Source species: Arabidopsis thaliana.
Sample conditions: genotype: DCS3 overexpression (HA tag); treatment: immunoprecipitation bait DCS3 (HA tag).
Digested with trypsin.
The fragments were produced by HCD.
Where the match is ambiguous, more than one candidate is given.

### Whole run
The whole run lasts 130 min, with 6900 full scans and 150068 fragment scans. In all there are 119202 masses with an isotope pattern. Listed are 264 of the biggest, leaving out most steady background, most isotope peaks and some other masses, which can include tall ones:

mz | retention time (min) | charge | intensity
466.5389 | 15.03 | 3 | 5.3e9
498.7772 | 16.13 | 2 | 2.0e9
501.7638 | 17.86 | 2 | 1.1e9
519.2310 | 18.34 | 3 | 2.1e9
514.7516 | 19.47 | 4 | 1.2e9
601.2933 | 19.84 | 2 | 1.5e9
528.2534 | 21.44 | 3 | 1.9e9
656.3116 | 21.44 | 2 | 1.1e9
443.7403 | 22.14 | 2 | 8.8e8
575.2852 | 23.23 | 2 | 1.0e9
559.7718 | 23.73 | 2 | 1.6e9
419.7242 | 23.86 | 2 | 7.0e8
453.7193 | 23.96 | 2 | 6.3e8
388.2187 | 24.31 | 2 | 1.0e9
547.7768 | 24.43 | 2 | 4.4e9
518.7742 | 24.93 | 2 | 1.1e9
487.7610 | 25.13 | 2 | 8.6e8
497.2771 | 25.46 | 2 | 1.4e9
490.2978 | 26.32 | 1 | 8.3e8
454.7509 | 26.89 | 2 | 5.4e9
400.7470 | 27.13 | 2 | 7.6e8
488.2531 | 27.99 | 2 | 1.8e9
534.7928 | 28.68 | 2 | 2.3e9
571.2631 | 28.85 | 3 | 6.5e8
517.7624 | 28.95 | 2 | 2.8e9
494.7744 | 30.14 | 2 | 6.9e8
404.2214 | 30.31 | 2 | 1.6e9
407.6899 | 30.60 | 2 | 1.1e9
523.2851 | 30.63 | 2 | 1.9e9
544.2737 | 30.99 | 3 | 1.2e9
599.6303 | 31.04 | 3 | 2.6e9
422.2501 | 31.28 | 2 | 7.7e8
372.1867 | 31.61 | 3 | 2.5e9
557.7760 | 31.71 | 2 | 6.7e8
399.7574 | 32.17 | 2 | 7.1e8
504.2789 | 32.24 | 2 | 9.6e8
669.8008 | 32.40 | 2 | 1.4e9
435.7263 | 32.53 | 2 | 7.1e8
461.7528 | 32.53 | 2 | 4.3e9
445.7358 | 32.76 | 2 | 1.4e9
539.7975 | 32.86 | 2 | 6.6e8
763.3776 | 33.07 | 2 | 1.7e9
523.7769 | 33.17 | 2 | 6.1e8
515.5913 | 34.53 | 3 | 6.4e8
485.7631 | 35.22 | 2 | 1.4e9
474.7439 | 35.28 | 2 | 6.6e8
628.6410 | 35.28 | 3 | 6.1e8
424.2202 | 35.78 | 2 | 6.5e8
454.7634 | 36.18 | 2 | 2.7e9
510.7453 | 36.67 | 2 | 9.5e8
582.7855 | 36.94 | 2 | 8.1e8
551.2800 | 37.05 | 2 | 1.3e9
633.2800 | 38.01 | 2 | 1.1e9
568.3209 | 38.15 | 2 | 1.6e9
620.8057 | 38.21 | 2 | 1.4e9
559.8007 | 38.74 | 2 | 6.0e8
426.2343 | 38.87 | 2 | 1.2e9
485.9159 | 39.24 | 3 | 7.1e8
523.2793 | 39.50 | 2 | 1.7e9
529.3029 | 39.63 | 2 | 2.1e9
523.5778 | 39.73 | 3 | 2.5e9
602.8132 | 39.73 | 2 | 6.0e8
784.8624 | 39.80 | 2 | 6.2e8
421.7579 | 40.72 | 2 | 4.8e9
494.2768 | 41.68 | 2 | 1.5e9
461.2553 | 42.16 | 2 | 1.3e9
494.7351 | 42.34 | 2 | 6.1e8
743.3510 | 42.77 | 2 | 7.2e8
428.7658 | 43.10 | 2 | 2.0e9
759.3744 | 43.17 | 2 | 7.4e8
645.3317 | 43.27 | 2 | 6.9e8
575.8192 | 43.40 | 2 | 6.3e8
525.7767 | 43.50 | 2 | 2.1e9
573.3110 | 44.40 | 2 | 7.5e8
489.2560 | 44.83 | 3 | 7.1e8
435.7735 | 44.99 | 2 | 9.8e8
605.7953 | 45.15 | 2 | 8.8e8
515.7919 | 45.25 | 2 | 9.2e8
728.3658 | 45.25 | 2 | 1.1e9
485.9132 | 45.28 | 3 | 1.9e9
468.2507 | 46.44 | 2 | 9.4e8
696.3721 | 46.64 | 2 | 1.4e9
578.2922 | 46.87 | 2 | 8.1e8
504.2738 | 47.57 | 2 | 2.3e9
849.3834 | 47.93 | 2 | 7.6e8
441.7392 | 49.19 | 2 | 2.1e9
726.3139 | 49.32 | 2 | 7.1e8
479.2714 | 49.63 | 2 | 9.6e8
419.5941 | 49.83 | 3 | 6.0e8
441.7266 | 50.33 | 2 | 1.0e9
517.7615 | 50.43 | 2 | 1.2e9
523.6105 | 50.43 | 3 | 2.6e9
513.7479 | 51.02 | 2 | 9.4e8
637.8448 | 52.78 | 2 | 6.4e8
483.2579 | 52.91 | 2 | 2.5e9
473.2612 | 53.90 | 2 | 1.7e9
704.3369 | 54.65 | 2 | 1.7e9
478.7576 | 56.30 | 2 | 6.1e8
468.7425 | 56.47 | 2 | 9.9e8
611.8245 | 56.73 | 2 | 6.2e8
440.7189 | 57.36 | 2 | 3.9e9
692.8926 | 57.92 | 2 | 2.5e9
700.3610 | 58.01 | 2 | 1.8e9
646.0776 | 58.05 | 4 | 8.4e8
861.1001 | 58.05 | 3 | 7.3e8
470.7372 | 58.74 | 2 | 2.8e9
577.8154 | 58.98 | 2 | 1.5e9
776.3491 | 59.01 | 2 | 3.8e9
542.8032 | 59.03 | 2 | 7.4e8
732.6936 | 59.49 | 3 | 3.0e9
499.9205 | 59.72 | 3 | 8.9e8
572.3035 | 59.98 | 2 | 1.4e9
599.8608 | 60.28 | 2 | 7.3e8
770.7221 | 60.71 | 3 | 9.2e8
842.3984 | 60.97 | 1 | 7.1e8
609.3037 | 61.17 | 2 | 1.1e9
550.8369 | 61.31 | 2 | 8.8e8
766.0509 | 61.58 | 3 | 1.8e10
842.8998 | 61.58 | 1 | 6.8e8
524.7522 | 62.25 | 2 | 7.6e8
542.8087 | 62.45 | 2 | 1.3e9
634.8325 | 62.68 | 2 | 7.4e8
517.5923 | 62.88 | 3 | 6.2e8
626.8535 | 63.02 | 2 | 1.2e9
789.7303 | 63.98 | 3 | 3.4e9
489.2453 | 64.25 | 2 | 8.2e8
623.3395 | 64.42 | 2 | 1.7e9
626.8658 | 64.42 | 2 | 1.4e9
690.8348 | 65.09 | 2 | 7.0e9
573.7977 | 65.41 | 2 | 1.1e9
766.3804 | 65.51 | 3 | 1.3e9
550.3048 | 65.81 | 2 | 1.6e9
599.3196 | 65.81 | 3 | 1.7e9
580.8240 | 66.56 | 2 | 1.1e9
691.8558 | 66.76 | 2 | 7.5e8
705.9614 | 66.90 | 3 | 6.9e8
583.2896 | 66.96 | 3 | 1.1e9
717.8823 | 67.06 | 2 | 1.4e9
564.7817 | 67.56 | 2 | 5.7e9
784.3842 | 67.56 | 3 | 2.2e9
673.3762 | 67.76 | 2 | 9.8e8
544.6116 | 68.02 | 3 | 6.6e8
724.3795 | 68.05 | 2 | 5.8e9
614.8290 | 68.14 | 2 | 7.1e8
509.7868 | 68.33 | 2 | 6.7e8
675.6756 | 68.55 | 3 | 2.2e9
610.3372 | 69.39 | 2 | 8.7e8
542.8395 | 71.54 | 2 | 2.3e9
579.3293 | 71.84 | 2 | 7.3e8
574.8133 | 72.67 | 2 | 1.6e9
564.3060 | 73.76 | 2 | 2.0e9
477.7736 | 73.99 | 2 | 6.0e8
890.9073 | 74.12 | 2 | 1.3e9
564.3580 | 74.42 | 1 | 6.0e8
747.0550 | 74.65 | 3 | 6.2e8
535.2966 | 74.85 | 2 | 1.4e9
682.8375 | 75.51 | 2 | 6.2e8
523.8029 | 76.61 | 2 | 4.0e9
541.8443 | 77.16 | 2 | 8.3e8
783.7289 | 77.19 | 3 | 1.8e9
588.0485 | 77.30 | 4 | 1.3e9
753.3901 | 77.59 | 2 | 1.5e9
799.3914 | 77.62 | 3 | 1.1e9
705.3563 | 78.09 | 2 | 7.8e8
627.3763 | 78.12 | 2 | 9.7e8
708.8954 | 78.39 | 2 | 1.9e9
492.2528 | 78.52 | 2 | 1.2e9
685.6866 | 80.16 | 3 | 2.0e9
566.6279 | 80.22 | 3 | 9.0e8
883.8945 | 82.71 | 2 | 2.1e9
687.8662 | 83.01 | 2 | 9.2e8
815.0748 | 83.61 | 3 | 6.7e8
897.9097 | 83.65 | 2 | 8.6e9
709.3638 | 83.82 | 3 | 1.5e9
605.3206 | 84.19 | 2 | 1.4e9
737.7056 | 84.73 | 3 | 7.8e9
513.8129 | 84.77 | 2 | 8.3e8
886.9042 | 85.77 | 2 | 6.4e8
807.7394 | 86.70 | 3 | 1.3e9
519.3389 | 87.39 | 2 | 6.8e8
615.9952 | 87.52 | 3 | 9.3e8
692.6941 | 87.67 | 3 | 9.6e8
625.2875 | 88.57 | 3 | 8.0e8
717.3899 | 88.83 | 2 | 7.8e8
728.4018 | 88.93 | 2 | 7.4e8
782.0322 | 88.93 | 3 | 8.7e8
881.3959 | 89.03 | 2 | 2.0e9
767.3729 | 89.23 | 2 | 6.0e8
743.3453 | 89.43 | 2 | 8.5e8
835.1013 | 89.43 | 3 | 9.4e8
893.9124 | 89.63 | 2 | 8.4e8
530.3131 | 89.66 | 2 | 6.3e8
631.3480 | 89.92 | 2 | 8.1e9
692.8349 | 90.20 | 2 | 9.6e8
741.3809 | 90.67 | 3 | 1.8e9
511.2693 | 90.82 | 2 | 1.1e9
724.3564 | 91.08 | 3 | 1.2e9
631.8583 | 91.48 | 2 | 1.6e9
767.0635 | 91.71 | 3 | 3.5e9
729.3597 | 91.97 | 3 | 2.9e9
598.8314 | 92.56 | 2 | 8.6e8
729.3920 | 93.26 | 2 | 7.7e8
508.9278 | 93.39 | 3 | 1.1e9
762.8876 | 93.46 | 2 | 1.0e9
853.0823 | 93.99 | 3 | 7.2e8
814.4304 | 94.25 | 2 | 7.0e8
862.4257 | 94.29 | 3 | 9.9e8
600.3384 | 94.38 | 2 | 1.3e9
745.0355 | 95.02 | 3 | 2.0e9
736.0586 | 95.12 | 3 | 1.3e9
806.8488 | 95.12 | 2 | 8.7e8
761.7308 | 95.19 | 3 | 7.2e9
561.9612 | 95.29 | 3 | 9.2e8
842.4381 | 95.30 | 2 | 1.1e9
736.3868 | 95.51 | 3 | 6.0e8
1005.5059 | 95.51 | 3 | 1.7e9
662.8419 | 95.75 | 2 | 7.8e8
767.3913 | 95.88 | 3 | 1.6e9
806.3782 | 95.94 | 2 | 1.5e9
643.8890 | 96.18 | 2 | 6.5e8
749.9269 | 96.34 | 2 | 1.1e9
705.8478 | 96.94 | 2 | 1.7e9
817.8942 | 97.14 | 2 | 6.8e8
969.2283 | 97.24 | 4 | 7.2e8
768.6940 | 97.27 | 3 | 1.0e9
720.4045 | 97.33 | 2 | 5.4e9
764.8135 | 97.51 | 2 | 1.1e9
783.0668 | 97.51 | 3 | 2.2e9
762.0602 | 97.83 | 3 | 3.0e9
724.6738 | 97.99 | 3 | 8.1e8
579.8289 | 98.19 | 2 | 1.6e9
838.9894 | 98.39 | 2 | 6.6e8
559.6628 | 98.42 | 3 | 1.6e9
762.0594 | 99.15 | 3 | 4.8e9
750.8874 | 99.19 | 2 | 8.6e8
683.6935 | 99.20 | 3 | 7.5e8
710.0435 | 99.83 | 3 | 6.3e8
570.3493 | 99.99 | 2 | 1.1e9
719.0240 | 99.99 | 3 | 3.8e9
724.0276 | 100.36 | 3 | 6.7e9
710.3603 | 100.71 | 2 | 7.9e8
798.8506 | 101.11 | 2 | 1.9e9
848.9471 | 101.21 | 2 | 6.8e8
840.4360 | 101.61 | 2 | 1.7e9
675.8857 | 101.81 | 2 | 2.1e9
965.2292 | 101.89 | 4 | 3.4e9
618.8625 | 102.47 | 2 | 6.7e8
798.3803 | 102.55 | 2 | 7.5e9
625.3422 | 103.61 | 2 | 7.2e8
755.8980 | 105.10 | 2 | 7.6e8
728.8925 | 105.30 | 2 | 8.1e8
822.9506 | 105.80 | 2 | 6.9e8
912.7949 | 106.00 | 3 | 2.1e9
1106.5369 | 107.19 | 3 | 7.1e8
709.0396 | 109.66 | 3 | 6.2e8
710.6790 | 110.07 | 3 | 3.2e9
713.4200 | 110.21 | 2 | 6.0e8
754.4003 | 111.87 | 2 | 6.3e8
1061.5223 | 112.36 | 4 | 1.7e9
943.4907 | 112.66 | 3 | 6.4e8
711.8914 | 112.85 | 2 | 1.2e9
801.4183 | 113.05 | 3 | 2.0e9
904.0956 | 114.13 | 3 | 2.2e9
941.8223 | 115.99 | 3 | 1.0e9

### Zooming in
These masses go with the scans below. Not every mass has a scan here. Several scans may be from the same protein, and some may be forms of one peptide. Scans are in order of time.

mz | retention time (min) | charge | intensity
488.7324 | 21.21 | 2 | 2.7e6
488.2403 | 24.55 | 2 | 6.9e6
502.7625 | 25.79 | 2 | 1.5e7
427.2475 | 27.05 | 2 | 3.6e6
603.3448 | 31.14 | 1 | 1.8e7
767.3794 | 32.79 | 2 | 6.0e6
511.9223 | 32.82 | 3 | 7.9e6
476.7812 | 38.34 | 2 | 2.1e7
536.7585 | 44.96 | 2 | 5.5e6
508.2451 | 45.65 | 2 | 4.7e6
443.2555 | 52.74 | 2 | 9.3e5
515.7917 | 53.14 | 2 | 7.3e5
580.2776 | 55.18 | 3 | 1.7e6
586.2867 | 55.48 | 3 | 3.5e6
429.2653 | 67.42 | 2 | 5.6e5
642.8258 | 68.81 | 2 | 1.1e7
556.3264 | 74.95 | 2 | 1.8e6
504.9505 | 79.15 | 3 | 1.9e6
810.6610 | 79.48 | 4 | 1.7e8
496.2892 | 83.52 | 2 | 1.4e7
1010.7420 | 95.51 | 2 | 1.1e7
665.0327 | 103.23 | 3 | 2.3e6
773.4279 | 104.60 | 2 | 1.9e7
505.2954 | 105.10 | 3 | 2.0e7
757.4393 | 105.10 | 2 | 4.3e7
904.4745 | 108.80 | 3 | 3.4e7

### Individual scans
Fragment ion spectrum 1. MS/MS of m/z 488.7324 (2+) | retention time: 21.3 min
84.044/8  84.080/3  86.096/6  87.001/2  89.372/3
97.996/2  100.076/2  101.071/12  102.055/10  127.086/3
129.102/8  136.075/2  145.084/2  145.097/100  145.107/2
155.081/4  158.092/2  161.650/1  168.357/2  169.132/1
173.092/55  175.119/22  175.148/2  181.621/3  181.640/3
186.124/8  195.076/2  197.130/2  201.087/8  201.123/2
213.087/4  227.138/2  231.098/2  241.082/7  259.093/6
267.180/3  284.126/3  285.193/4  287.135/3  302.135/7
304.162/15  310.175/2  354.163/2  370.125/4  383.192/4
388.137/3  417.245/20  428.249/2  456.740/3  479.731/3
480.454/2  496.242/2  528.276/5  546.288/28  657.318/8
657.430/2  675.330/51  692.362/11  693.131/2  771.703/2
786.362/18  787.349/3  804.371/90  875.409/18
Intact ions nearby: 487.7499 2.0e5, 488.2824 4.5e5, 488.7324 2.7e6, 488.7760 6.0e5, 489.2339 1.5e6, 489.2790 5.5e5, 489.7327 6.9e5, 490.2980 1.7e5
ID: TAEEELER (99%)
Source protein: ATPase GET3A (GET3A, Q949M9)
Identified fragments:
84.044	imm. E-18
86.096	imm. L/I
102.055	imm. E
145.097	a2
155.081	b2-18
158.092	y1-17
173.092	b2
175.119	y1
201.087	AE internal
231.098	EE-28 internal
241.082	EE-18 internal
259.093	EE internal
284.126	b3-18
287.135	y2-17
302.135	b3
304.162	y2
370.125	EEE-18 internal
388.137	EEE internal
417.245	y3
479.731	p-18^2+
528.276	y4-18
546.288	y4
657.318	y5-18
675.330	y5
786.362	y6-18
787.349	y6-17
804.371	y6
875.409	y7

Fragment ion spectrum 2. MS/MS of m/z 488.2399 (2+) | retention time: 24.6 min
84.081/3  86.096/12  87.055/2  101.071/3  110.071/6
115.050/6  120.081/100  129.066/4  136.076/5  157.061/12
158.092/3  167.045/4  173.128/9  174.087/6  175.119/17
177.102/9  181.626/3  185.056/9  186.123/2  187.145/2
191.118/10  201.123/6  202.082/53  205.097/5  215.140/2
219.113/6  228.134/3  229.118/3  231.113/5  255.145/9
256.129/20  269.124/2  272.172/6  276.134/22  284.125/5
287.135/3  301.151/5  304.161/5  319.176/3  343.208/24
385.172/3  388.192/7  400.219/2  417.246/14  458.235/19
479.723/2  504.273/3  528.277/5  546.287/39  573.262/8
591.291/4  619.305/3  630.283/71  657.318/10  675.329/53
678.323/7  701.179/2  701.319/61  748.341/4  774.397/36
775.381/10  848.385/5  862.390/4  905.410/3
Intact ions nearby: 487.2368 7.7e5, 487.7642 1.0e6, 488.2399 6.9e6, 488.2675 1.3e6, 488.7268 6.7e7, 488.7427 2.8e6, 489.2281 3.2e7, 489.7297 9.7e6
ID: SNVEELER (99%)
Source protein: ATPase GET3A (GET3A, Q949M9)
Identified fragments:
86.096	imm. L/I
87.055	imm. N
158.092	y1-17
174.087	a2
175.119	y1
185.056	b2-17
202.082	b2
284.125	b3-17
287.135	y2-17
301.151	b3
304.161	y2
400.219	y3-17
417.246	y3
479.723	p-17^2+
528.277	y4-18
546.287	y4
657.318	y5-18
675.329	y5
774.397	y6

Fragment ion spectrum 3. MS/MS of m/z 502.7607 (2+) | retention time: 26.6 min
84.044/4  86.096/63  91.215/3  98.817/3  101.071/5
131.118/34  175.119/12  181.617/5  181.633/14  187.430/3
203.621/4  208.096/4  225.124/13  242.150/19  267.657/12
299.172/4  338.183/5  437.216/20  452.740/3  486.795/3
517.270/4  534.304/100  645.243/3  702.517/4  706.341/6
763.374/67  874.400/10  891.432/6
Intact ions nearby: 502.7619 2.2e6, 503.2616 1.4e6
ID: LQGGDPVYR (99%)
Source protein: Arginine--tRNA ligase, chloroplastic/mitochondrial (EMB1027, O23247) (or a close relative)
Identified fragments:
84.044	imm. Q-17
86.096	imm. L/I
101.071	imm. Q
175.119	y1
225.124	b2-17
242.150	b2
267.657	y4^2+
299.172	b3
338.183	y2
437.216	y8-18^2+
534.304	y4
763.374	y7
874.400	y8-17
891.432	y8

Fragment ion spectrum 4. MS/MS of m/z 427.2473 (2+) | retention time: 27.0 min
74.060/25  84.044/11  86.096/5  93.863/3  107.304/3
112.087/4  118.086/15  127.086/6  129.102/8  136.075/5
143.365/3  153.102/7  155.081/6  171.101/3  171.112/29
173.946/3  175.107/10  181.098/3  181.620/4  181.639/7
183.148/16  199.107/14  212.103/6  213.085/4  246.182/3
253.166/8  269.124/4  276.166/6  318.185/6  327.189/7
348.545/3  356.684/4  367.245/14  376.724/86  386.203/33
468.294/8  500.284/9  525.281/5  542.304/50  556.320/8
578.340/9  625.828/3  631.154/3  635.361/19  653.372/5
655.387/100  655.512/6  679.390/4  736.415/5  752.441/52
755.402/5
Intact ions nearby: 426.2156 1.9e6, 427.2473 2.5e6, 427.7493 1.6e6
ID: TPLRPGGGV (99%)
Source protein: Large ribosomal subunit protein uL4c (RPL4, O50061)
Identified fragments:
74.060	a1
86.096	imm. L/I
112.087	imm. R-17
118.086	y1
127.086	PG-28 internal
155.081	PG internal
171.112	a2
175.107	y2
181.098	b2-18
199.107	b2
212.103	PGG internal
269.124	PGGG internal
367.245	PLR internal
376.724	y8^2+
386.203	y5
468.294	b4
525.281	y6-17
542.304	y6
578.340	PLRPGG internal
655.387	y7
679.390	b7
736.415	b8
752.441	y8

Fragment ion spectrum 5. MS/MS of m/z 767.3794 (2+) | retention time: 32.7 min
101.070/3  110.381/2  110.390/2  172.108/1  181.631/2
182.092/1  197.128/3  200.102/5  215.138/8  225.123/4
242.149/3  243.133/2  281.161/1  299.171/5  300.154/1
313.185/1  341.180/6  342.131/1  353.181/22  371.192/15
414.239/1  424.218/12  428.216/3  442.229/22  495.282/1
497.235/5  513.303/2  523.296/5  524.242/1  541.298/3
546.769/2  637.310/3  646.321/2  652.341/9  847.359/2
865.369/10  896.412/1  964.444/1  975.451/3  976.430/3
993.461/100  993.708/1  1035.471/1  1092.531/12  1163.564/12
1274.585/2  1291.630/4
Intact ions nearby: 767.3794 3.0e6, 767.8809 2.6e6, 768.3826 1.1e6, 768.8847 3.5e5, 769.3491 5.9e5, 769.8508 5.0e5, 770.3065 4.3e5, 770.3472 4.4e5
ID: EIQAVPEDEGYRK (99%)
Source protein: Probable NADH dehydrogenase [ubiquinone] 1 alpha subcomplex subunit 5, mitochondrial (At5g52840, Q9FLX7)
Identified fragments:
101.070	imm. Q
172.108	QA-28 internal
197.128	VP internal
200.102	QA internal
215.138	a2
225.123	b2-18
242.149	IQ internal
243.133	b2
299.171	QAV internal
313.185	IQA internal
342.131	PED internal
353.181	b3-18
371.192	b3
424.218	b4-18
442.229	b4
497.235	y8^2+
513.303	a5
523.296	y4
541.298	b5
546.769	y9^2+
637.310	y11-18^2+
646.321	y11^2+
652.341	y5
896.412	y7
975.451	y8-18
976.430	y8-17
993.461	y8
1092.531	y9
1163.564	y10
1291.630	y11

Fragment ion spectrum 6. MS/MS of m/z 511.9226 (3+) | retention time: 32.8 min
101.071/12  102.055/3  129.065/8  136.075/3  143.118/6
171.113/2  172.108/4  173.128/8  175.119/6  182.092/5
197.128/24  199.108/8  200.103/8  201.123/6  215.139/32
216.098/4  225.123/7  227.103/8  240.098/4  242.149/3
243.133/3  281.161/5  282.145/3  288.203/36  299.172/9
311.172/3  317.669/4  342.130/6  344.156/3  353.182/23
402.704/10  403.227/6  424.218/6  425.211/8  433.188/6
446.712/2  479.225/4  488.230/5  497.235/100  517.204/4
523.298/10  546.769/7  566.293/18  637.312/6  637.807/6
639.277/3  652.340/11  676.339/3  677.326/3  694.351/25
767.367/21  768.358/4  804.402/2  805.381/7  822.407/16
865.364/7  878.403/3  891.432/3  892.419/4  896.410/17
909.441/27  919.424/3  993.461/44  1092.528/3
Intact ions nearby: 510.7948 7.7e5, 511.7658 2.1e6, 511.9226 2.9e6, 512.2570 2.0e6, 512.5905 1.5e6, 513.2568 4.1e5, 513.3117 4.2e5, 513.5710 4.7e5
The same neutral mass as scan 5, in a different charge state and at about the same time. The peaks in common include scan 5's b2, y4, y5, y7, y8, y8^2+, y9 and y9^2+.
ID: EIQAVPEDEGYRK (99%)
Source protein: Probable NADH dehydrogenase [ubiquinone] 1 alpha subcomplex subunit 5, mitochondrial (At5g52840, Q9FLX7)
Identified fragments:
101.071	imm. Q
102.055	a1
136.075	imm. Y
143.118	AV-28 internal
171.113	AV internal
172.108	QA-28 internal
197.128	VP internal
199.108	PE-28 internal
200.103	QA internal
215.139	a2
225.123	b2-18
227.103	PE internal
242.149	IQ internal
243.133	b2
299.172	QAV internal
317.669	y5-18^2+
342.130	PED internal
353.182	b3-18
424.218	b4-18
488.230	y8-18^2+
497.235	y8^2+
523.298	y4
546.769	y9^2+
637.312	y11-18^2+
637.807	y11-17^2+
652.340	y5
694.351	y12-17^2+
767.367	y6
878.403	y7-18
896.410	y7
993.461	y8
1092.528	y9

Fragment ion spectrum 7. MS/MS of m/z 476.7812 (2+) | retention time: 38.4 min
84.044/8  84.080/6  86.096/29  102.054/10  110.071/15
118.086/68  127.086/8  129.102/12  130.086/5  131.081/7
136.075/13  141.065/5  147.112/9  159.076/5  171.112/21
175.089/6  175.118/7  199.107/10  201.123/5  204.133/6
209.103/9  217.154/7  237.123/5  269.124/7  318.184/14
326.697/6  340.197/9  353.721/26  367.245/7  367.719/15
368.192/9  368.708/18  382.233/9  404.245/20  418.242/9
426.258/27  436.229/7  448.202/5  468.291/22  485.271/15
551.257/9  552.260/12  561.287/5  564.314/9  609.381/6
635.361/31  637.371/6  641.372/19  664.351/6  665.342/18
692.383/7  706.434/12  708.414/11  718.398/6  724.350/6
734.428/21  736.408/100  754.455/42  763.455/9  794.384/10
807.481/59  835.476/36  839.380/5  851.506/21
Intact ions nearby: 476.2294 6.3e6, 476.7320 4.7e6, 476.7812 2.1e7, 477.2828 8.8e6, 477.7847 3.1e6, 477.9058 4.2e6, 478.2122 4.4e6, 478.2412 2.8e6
Compared with scan 4, the neutral mass is about 99.07 Da heavier. Shared peaks include that scan's b2, b4, b8 and y1. Moved by the same mass, divided by the ion's charge: scan 4's y5 to 485.271 (y6 here), y6 to 641.372 (y7 here), y7 to 754.455 (y8 here), y8 to 851.506 (y9 here), y8^2+ to 426.258 (y9^2+ here).
ID: TPLRPGGGVV (99%)
Source protein: Large ribosomal subunit protein uL4c (RPL4, O50061)
Identified fragments:
86.096	imm. L/I
118.086	y1
171.112	a2
199.107	b2
217.154	y2
269.124	PGGG internal
340.197	b7^2+
367.245	PLR internal
368.192	PGGGV internal
368.708	b8^2+
418.242	b9^2+
426.258	y9^2+
468.291	b4
485.271	y6
641.372	y7
708.414	a8
718.398	b8-18
736.408	b8
754.455	y8
807.481	a9
835.476	b9
851.506	y9

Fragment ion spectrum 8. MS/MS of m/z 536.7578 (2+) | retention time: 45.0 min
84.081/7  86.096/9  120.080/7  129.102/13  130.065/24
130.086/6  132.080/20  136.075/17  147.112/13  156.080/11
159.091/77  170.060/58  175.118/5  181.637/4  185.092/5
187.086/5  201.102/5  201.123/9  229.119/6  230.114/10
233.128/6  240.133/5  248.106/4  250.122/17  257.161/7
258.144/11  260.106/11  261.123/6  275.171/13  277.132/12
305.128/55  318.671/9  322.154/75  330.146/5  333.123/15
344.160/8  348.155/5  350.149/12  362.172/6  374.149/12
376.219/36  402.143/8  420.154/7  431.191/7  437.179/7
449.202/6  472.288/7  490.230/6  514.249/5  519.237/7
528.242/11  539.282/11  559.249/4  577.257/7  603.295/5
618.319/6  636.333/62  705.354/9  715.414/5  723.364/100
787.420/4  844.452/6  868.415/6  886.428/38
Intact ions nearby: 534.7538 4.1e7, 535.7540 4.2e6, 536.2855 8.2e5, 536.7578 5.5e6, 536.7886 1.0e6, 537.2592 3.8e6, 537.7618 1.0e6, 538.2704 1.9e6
ID: WYSPYTQK (99%)
Source protein: AP-1 complex subunit sigma-1 (AAP19-1, Q8LEZ8)
Identified fragments:
84.081	imm. K-17
129.102	y1-18
130.086	y1-17
136.075	imm. Y
147.112	y1
159.091	imm. W
185.092	SP internal
230.114	TQ internal
233.128	PY-28 internal
257.161	y2-18
258.144	y2-17
261.123	PY internal
275.171	y2
318.671	y5^2+
322.154	a2
330.146	YSP-18 internal
344.160	PYT-18 internal
348.155	YSP internal
350.149	b2
362.172	PYT internal
376.219	y3
437.179	b3
449.202	SPYT internal
490.230	PYTQ internal
528.242	p-17^2+
539.282	y4
618.319	y5-18
636.333	y5
705.354	y6-18
723.364	y6
868.415	y7-18
886.428	y7

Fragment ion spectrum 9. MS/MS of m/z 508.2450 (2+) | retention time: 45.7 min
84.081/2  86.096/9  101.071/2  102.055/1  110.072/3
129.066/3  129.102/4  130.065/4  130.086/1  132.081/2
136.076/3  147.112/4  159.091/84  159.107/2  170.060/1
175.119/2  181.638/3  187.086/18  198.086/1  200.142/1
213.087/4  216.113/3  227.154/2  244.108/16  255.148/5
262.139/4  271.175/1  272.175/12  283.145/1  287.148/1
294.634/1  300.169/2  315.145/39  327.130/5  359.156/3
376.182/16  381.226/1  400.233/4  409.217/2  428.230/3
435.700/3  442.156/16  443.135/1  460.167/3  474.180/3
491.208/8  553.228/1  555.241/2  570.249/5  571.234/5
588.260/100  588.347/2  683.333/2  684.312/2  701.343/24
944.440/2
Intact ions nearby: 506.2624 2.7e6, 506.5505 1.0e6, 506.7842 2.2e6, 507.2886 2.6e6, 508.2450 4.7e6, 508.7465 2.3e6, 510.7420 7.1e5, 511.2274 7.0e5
ID: AGWLPDNDK (99%)
Source protein: Arginine--tRNA ligase, chloroplastic/mitochondrial (EMB1027, O23247)
Identified fragments:
84.081	imm. K-17
86.096	imm. L/I
101.071	a2
129.066	b2
129.102	y1-18
130.086	y1-17
147.112	y1
159.091	imm. W
213.087	PD internal
216.113	GW-28 internal
244.108	GW internal
262.139	y2
272.175	WL-28 internal
287.148	a3
294.634	y5^2+
300.169	WL internal
315.145	b3
327.130	PDN internal
359.156	y3-17
376.182	y3
400.233	a4
428.230	b4
435.700	y7-17^2+
442.156	PDND internal
474.180	y4-17
491.208	y4
570.249	y5-18
571.234	y5-17
588.260	y5
683.333	y6-18
684.312	y6-17
701.343	y6
944.440	y8

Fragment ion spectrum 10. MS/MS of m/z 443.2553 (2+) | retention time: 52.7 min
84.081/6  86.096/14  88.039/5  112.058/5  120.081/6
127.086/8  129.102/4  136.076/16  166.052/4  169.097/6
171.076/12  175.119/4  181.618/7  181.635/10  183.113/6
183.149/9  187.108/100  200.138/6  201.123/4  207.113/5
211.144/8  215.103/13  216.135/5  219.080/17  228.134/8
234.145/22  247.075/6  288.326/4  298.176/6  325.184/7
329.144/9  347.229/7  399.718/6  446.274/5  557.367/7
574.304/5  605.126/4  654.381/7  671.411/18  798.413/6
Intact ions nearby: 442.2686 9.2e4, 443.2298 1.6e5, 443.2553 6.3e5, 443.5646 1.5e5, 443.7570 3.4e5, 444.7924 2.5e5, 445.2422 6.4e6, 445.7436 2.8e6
ID: DVNLPLSK (50%)
Source protein: BTB/POZ domain-containing protein At1g67900 (At1g67900, Q9C9V6), if the peptide is right
Identified fragments:
84.081	imm. K-17
86.096	imm. L/I
88.039	a1
129.102	y1-18
183.113	LS-18 internal
183.149	LP-28 internal
187.108	a2
200.138	NL-28 internal
201.123	LS internal
211.144	LP internal
215.103	b2
216.135	y2-18
228.134	NL internal
234.145	y2
298.176	PLS internal
329.144	b3
347.229	y3
557.367	y5
654.381	y6-17
671.411	y6

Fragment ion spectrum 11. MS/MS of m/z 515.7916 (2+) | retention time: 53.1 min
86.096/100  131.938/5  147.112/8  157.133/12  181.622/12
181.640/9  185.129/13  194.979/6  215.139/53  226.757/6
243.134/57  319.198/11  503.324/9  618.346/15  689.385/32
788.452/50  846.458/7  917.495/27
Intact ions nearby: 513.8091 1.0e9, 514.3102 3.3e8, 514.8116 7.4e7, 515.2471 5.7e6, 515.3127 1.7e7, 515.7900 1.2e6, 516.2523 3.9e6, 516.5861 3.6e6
ID: IEVADALATK (99%)
Source protein: BLOC-1-related complex subunit 5 (At5g66290, A0A1P8BC04)
Identified fragments:
86.096	imm. L/I
147.112	y1
157.133	AL-28 internal
185.129	AL internal
215.139	a2
243.134	b2
319.198	y3
503.324	y5
618.346	y6
689.385	y7
788.452	y8
917.495	y9

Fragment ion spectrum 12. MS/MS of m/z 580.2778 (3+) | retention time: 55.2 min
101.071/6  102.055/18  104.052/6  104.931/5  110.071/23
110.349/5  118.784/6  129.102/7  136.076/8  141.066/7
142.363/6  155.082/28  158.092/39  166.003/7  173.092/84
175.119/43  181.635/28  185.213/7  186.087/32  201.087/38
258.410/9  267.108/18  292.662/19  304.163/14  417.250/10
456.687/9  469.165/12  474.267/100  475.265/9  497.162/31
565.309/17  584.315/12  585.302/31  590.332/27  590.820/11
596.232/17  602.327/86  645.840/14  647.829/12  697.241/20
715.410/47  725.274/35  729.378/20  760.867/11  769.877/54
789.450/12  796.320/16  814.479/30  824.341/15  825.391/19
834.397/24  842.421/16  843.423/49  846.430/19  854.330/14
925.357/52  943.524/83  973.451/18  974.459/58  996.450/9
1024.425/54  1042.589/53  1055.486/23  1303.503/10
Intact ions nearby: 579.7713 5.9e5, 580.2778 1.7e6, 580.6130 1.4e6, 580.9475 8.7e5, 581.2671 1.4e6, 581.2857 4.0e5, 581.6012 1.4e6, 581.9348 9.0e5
ID: AEDDEHVEVIQGIER (99%)
Source protein: 24-methylenesterol C-methyltransferase 2 (SMT2, Q39227)
Identified fragments:
101.071	imm. Q
102.055	imm. E
110.071	imm. H
158.092	y1-17
173.092	a2
175.119	y1
186.087	QG internal
201.087	b2
267.108	EH internal
292.662	y5-18^2+
304.163	y2
417.250	y3
474.267	y4
497.162	DDEH internal
584.315	y5-18
585.302	y5-17
590.332	y10^2+
602.327	y5
645.840	y11-18^2+
697.241	b6
715.410	y6
760.867	y13-18^2+
769.877	y13^2+
796.320	b7
814.479	y7
825.391	y14-18^2+
834.397	y14^2+
925.357	b8
943.524	y8
1024.425	b9
1042.589	y9

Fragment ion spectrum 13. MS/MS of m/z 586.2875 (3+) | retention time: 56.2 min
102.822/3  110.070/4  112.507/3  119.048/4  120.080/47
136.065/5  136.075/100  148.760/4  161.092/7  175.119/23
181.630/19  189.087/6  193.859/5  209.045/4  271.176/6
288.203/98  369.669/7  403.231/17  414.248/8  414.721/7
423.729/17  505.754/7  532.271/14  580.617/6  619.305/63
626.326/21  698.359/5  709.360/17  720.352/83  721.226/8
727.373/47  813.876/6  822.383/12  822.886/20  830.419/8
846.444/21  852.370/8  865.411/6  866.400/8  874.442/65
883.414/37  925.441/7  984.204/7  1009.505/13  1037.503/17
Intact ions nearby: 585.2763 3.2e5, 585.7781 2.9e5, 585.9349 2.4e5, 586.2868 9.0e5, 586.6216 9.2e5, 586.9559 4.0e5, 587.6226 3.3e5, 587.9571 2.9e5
ID: LGSRPDTFYTSEDLR (99%)
Source protein: BTB/POZ domain-containing protein At1g67900 (At1g67900, Q9C9V6)
Identified fragments:
120.080	imm. F
136.075	imm. Y
161.092	TS-28 internal
175.119	y1
189.087	TS internal
271.176	y2-17
288.203	y2
403.231	y3
414.248	b4
532.271	y4
580.617	p-17^3+
619.305	y5
626.326	b6
709.360	b7-18
720.352	y6
727.373	b7
813.876	y14-17^2+
822.383	y14^2+
822.886	y14^2+ 13C
846.444	a8
865.411	y7-18
874.442	b8
883.414	y7
1009.505	a9
1037.503	b9

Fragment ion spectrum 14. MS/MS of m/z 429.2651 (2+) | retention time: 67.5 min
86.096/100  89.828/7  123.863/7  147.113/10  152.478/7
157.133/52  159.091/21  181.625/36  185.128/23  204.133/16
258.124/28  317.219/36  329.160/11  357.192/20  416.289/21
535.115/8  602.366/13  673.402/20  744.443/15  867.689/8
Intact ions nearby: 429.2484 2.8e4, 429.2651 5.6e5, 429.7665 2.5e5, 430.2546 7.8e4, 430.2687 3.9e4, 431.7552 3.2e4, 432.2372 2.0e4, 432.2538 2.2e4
ID: LAAWVLGK (99%)
Source protein: Nucleotide exchange factor Fes1 domain-containing protein (AN1_LOCUS15560, A0A654FF51)
Identified fragments:
86.096	imm. L/I
147.113	y1
157.133	a2
159.091	imm. W
185.128	b2
204.133	y2
258.124	AW internal
317.219	y3
329.160	AAW internal
357.192	AWV internal
416.289	y4
602.366	y5
673.402	y6
744.443	y7

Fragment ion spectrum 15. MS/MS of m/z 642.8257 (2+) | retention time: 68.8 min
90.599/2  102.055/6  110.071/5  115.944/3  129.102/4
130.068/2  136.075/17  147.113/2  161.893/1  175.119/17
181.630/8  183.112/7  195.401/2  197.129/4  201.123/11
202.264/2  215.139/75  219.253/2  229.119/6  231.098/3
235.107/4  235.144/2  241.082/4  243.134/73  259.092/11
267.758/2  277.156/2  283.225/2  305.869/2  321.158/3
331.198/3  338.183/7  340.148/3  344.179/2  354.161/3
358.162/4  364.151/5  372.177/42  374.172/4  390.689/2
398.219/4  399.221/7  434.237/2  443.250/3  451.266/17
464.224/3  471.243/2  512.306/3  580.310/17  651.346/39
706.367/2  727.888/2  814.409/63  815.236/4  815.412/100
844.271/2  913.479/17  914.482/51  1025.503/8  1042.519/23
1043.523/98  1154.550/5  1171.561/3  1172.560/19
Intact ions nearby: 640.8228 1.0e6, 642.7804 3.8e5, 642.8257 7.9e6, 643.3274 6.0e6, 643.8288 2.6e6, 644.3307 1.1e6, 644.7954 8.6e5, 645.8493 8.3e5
ID: LEEVYAEIYR (99%)
Source protein: 24-methylenesterol C-methyltransferase 2 (SMT2, Q39227)
Identified fragments:
102.055	imm. E
136.075	imm. Y
175.119	y1
201.123	EV-28 internal
215.139	a2
229.119	EV internal
231.098	EE-28 internal
235.107	YA internal
241.082	EE-18 internal
243.134	b2
259.092	EE internal
277.156	IY internal
321.158	y2-17
338.183	y2
340.148	EEV-18 internal
344.179	a3
358.162	EEV internal
364.151	YAE internal
372.177	b3
434.237	y3-17
443.250	a4
451.266	y3
471.243	b4
580.310	y4
651.346	y5
814.409	y6
913.479	y7
1042.519	y8
1171.561	y9

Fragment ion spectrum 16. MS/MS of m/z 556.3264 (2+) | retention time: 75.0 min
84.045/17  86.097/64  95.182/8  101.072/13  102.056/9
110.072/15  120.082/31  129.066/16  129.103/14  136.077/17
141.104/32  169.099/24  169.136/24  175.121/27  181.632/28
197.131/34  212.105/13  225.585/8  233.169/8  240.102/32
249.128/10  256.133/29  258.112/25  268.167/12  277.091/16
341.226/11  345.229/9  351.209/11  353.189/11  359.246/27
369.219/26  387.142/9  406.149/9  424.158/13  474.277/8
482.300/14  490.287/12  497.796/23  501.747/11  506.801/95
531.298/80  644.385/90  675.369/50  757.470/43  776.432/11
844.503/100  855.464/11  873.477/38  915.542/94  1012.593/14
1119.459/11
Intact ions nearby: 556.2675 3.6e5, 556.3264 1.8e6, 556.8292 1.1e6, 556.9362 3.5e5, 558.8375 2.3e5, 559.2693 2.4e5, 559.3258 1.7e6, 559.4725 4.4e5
ID: VPASLIGDALR (99%)
Source protein: BTB/POZ domain-containing protein At1g67900 (At1g67900, Q9C9V6)
Identified fragments:
86.097	imm. L/I
141.104	PA-28 internal
169.099	PA internal
169.136	a2
175.121	y1
197.131	b2
256.133	PAS internal
268.167	b3
359.246	y3
369.219	PASL internal
474.277	y4
497.796	y10-18^2+
506.801	y10^2+
531.298	y5
644.385	y6
757.470	y7
844.503	y8
915.542	y9
1012.593	y10

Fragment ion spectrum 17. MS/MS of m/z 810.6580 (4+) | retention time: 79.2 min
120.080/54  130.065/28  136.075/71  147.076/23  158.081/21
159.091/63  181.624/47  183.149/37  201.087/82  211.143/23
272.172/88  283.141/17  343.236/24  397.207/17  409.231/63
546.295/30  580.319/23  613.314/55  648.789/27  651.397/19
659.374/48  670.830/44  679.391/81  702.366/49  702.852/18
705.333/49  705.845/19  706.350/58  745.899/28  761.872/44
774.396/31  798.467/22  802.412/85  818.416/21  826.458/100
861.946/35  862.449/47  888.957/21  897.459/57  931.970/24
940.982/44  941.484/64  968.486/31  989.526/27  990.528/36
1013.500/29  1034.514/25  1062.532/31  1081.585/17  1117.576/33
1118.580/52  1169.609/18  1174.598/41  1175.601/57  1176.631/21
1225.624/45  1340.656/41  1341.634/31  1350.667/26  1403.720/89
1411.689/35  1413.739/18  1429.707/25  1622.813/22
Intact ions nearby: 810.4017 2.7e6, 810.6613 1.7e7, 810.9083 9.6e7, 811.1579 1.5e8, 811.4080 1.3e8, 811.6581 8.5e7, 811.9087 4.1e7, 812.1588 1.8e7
ID: no confident match

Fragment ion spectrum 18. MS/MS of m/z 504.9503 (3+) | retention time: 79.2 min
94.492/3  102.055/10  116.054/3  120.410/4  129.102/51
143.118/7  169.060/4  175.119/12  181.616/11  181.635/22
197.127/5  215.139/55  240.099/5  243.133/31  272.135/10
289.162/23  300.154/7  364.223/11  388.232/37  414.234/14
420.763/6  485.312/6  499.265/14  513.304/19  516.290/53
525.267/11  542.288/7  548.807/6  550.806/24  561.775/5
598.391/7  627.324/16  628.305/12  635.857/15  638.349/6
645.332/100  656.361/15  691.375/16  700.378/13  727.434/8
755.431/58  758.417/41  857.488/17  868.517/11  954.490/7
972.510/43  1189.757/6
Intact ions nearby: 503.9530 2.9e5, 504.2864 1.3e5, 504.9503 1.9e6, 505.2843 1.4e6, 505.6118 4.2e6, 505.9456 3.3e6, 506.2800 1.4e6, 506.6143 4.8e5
ID: LEGLKDVIEQVNR (99%)
Source protein: ATPase GET3A (GET3A, Q949M9)
Identified fragments:
102.055	imm. E
175.119	y1
215.139	a2
243.133	b2
272.135	y2-17
289.162	y2
300.154	b3
388.232	y3
414.234	GLKD internal
499.265	y4-17
516.290	y4
542.288	y9-17^2+
550.806	y9^2+
627.324	y5-18
628.305	y5-17
635.857	y11^2+
638.349	b6-18
645.332	y5
656.361	b6
691.375	y12-18^2+
700.378	y12^2+
727.434	a7
755.431	b7
758.417	y6
857.488	y7
868.517	b8
954.490	y8-18
972.510	y8

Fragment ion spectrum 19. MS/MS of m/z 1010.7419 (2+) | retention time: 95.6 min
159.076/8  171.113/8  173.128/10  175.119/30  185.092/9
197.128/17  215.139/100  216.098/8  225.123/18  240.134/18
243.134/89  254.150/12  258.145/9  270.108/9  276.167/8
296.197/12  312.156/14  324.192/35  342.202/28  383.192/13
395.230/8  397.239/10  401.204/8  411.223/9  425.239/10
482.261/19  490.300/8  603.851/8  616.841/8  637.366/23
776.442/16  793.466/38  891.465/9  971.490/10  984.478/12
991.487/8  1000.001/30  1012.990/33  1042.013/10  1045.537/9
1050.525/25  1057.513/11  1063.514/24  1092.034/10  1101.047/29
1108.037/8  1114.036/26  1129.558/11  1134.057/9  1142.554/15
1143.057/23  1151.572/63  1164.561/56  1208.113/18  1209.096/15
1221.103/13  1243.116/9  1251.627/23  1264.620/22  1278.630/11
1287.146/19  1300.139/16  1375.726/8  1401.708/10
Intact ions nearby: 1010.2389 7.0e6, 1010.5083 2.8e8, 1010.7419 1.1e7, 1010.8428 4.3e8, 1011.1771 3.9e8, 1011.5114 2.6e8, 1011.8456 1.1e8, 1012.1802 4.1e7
ID: no peptide assigned

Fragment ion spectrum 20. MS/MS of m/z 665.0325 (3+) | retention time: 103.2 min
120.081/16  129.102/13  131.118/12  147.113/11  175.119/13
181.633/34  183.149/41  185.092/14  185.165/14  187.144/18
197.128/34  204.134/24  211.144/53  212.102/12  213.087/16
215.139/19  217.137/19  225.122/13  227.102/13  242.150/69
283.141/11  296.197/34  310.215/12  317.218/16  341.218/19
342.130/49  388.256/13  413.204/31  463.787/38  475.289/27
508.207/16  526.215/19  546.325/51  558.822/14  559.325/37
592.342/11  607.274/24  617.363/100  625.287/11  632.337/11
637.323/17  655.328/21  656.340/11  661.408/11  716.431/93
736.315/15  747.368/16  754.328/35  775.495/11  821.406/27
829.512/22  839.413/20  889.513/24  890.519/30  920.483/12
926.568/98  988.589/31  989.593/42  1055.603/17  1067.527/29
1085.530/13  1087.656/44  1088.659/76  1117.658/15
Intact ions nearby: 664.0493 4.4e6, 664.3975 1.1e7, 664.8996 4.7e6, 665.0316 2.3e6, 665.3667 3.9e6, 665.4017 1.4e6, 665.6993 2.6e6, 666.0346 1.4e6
ID: LTVPDEPSVEPLVAASALGK (99%)
Source protein: Arginine--tRNA ligase, chloroplastic/mitochondrial (EMB1027, O23247)
Identified fragments:
129.102	y1-18
147.113	y1
183.149	PL-28 internal
185.092	PS internal
187.144	a2
197.128	b2-18
204.134	y2
211.144	PL internal
213.087	PD internal
215.139	b2
227.102	EP internal
242.150	VAA internal
296.197	b3-18
310.215	PLV internal
317.218	y3
342.130	PDE internal
388.256	y4
413.204	TVPD internal
463.787	y10^2+
475.289	y5
526.215	PDEPS internal
546.325	y6
617.363	y7
625.287	PDEPSV internal
637.323	b6-18
655.328	b6
716.431	y8
821.406	b8-18
829.512	y9
839.413	b8
926.568	y10
1055.603	y11
1067.527	b10

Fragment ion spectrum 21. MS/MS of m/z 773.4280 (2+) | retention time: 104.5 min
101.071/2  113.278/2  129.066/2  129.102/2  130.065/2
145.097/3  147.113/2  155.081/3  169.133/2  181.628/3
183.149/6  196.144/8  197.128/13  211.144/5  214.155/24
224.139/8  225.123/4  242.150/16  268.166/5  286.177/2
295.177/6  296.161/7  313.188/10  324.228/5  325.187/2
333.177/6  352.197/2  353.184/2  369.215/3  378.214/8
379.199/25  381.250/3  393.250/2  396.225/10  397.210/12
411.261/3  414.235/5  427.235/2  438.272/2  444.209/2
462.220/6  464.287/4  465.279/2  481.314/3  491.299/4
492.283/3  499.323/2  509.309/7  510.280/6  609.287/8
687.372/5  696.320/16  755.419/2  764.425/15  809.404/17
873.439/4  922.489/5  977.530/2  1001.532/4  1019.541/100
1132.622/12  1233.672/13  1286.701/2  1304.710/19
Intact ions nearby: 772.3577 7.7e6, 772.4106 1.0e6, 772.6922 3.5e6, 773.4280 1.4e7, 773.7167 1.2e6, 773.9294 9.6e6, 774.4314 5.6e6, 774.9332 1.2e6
ID: QLATLPILSFEGEK (99%)
Source protein: Large ribosomal subunit protein uL4c (RPL4, O50061)
Identified fragments:
101.071	a1
129.102	y1-18
147.113	y1
183.149	LP-28 internal
211.144	LP internal
214.155	a2
224.139	b2-18
225.123	b2-17
242.150	b2
268.166	LAT-18 internal
286.177	LAT internal
295.177	b3-18
296.161	b3-17
313.188	b3
324.228	LPI internal
333.177	y3
396.225	b4-18
397.210	b4-17
411.261	PILS internal
414.235	b4
444.209	y4-18
462.220	y4
509.309	b5-18
510.280	y9^2+
609.287	y5
687.372	PILSFE internal
696.320	y6
764.425	p-18^2+
809.404	y7
922.489	y8
1001.532	y9-18
1019.541	y9
1132.622	y10
1233.672	y11
1286.701	y12-18
1304.710	y12

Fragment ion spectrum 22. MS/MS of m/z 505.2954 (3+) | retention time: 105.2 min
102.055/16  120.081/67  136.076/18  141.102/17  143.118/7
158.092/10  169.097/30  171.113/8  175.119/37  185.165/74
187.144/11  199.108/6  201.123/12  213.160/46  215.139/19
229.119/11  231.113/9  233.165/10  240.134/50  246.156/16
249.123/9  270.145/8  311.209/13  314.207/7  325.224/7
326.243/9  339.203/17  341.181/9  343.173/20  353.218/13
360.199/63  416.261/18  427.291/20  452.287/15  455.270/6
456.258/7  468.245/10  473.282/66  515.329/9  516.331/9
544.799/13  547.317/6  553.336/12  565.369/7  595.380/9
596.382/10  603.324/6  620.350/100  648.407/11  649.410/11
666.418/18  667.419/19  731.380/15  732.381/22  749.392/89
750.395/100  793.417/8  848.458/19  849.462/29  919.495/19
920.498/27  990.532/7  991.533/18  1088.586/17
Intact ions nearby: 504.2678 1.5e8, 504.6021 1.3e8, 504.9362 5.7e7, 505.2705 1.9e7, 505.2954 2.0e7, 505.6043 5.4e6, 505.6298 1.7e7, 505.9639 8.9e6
ID: LVLTPAAVEFLNAR (99%)
Source protein: Large ribosomal subunit protein uL4c (RPL4, O50061)
Identified fragments:
102.055	imm. E
120.081	imm. F
141.102	PA-28 internal
143.118	AV-28 internal
158.092	y1-17
169.097	PA internal
171.113	AV internal
175.119	y1
185.165	a2
187.144	LT-28 internal
199.108	TP internal
201.123	VE-28 internal
213.160	b2
215.139	LT internal
229.119	VE internal
240.134	PAA internal
246.156	y2
270.145	TPA internal
314.207	VLT internal
326.243	b3
339.203	PAAV internal
341.181	TPAA internal
343.173	y3-17
360.199	y3
427.291	b4
455.270	y4-18
456.258	y4-17
468.245	PAAVE internal
473.282	y4
595.380	b6
603.324	y5-17
620.350	y5
648.407	b7-18
666.418	b7
731.380	y6-18
749.392	y6
848.458	y7
919.495	y8
990.532	y9

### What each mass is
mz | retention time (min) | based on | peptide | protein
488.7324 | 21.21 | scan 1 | TAEEELER | GET3A
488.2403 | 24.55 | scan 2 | SNVEELER | GET3A
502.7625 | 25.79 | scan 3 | LQGGDPVYR | EMB1027 (or a close relative)
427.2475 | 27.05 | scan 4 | TPLRPGGGV | RPL4
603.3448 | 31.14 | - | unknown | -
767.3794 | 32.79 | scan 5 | EIQAVPEDEGYRK | At5g52840
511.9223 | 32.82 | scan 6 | EIQAVPEDEGYRK | At5g52840
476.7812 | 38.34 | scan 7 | TPLRPGGGVV | RPL4
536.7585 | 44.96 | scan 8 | WYSPYTQK | AAP19-1
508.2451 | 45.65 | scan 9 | AGWLPDNDK | EMB1027
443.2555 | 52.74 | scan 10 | DVNLPLSK (uncertain) | At1g67900, if the peptide is right
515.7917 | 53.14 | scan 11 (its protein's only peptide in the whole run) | IEVADALATK | BLOC-1-related complex subunit 5 (A0A1P8BC04) (rests on one peptide)
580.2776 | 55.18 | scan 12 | AEDDEHVEVIQGIER | SMT2
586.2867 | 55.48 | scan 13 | LGSRPDTFYTSEDLR | At1g67900
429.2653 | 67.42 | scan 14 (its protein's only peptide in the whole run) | LAAWVLGK | Nucleotide exchange factor Fes1 domain-containing protein (A0A654FF51) (rests on one peptide)
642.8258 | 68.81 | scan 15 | LEEVYAEIYR | SMT2
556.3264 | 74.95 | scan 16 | VPASLIGDALR | At1g67900
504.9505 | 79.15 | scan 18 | LEGLKDVIEQVNR | GET3A
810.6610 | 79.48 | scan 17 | unknown | -
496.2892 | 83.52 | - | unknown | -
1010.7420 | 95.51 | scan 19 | unknown | -
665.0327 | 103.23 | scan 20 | LTVPDEPSVEPLVAASALGK | EMB1027
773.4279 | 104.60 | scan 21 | QLATLPILSFEGEK | RPL4
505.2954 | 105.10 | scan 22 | LVLTPAAVEFLNAR | RPL4
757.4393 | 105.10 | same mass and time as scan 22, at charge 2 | LVLTPAAVEFLNAR | RPL4
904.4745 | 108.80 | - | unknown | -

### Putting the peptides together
- Scans 1, 2 and 18: 3 peptides of ATPase GET3A (GET3A, Q949M9). These scans cover residues 197-209, 324-331 and 342-349 of its 353 residues.
- Scans 3, 9 and 20: 3 peptides of Arginine--tRNA ligase, chloroplastic/mitochondrial (EMB1027, O23247). These scans cover residues 77-96, 287-295 and 416-424 of its 642 residues. 1 of the peptides could also come from a close relative.
- Scans 4, 7, 21 and 22: 4 peptides of Large ribosomal subunit protein uL4c (RPL4, O50061). These scans cover residues 50-63, 130-139 and 247-260 of its 282 residues.
- Scans 12 and 15: 2 peptides of 24-methylenesterol C-methyltransferase 2 (SMT2, Q39227). These scans cover residues 207-216 and 237-251 of its 361 residues.
- Scans 13 and 16: 2 peptides of BTB/POZ domain-containing protein At1g67900 (At1g67900, Q9C9V6). These scans cover residues 6-20 and 227-237 of its 631 residues. Scan 10 may belong here too.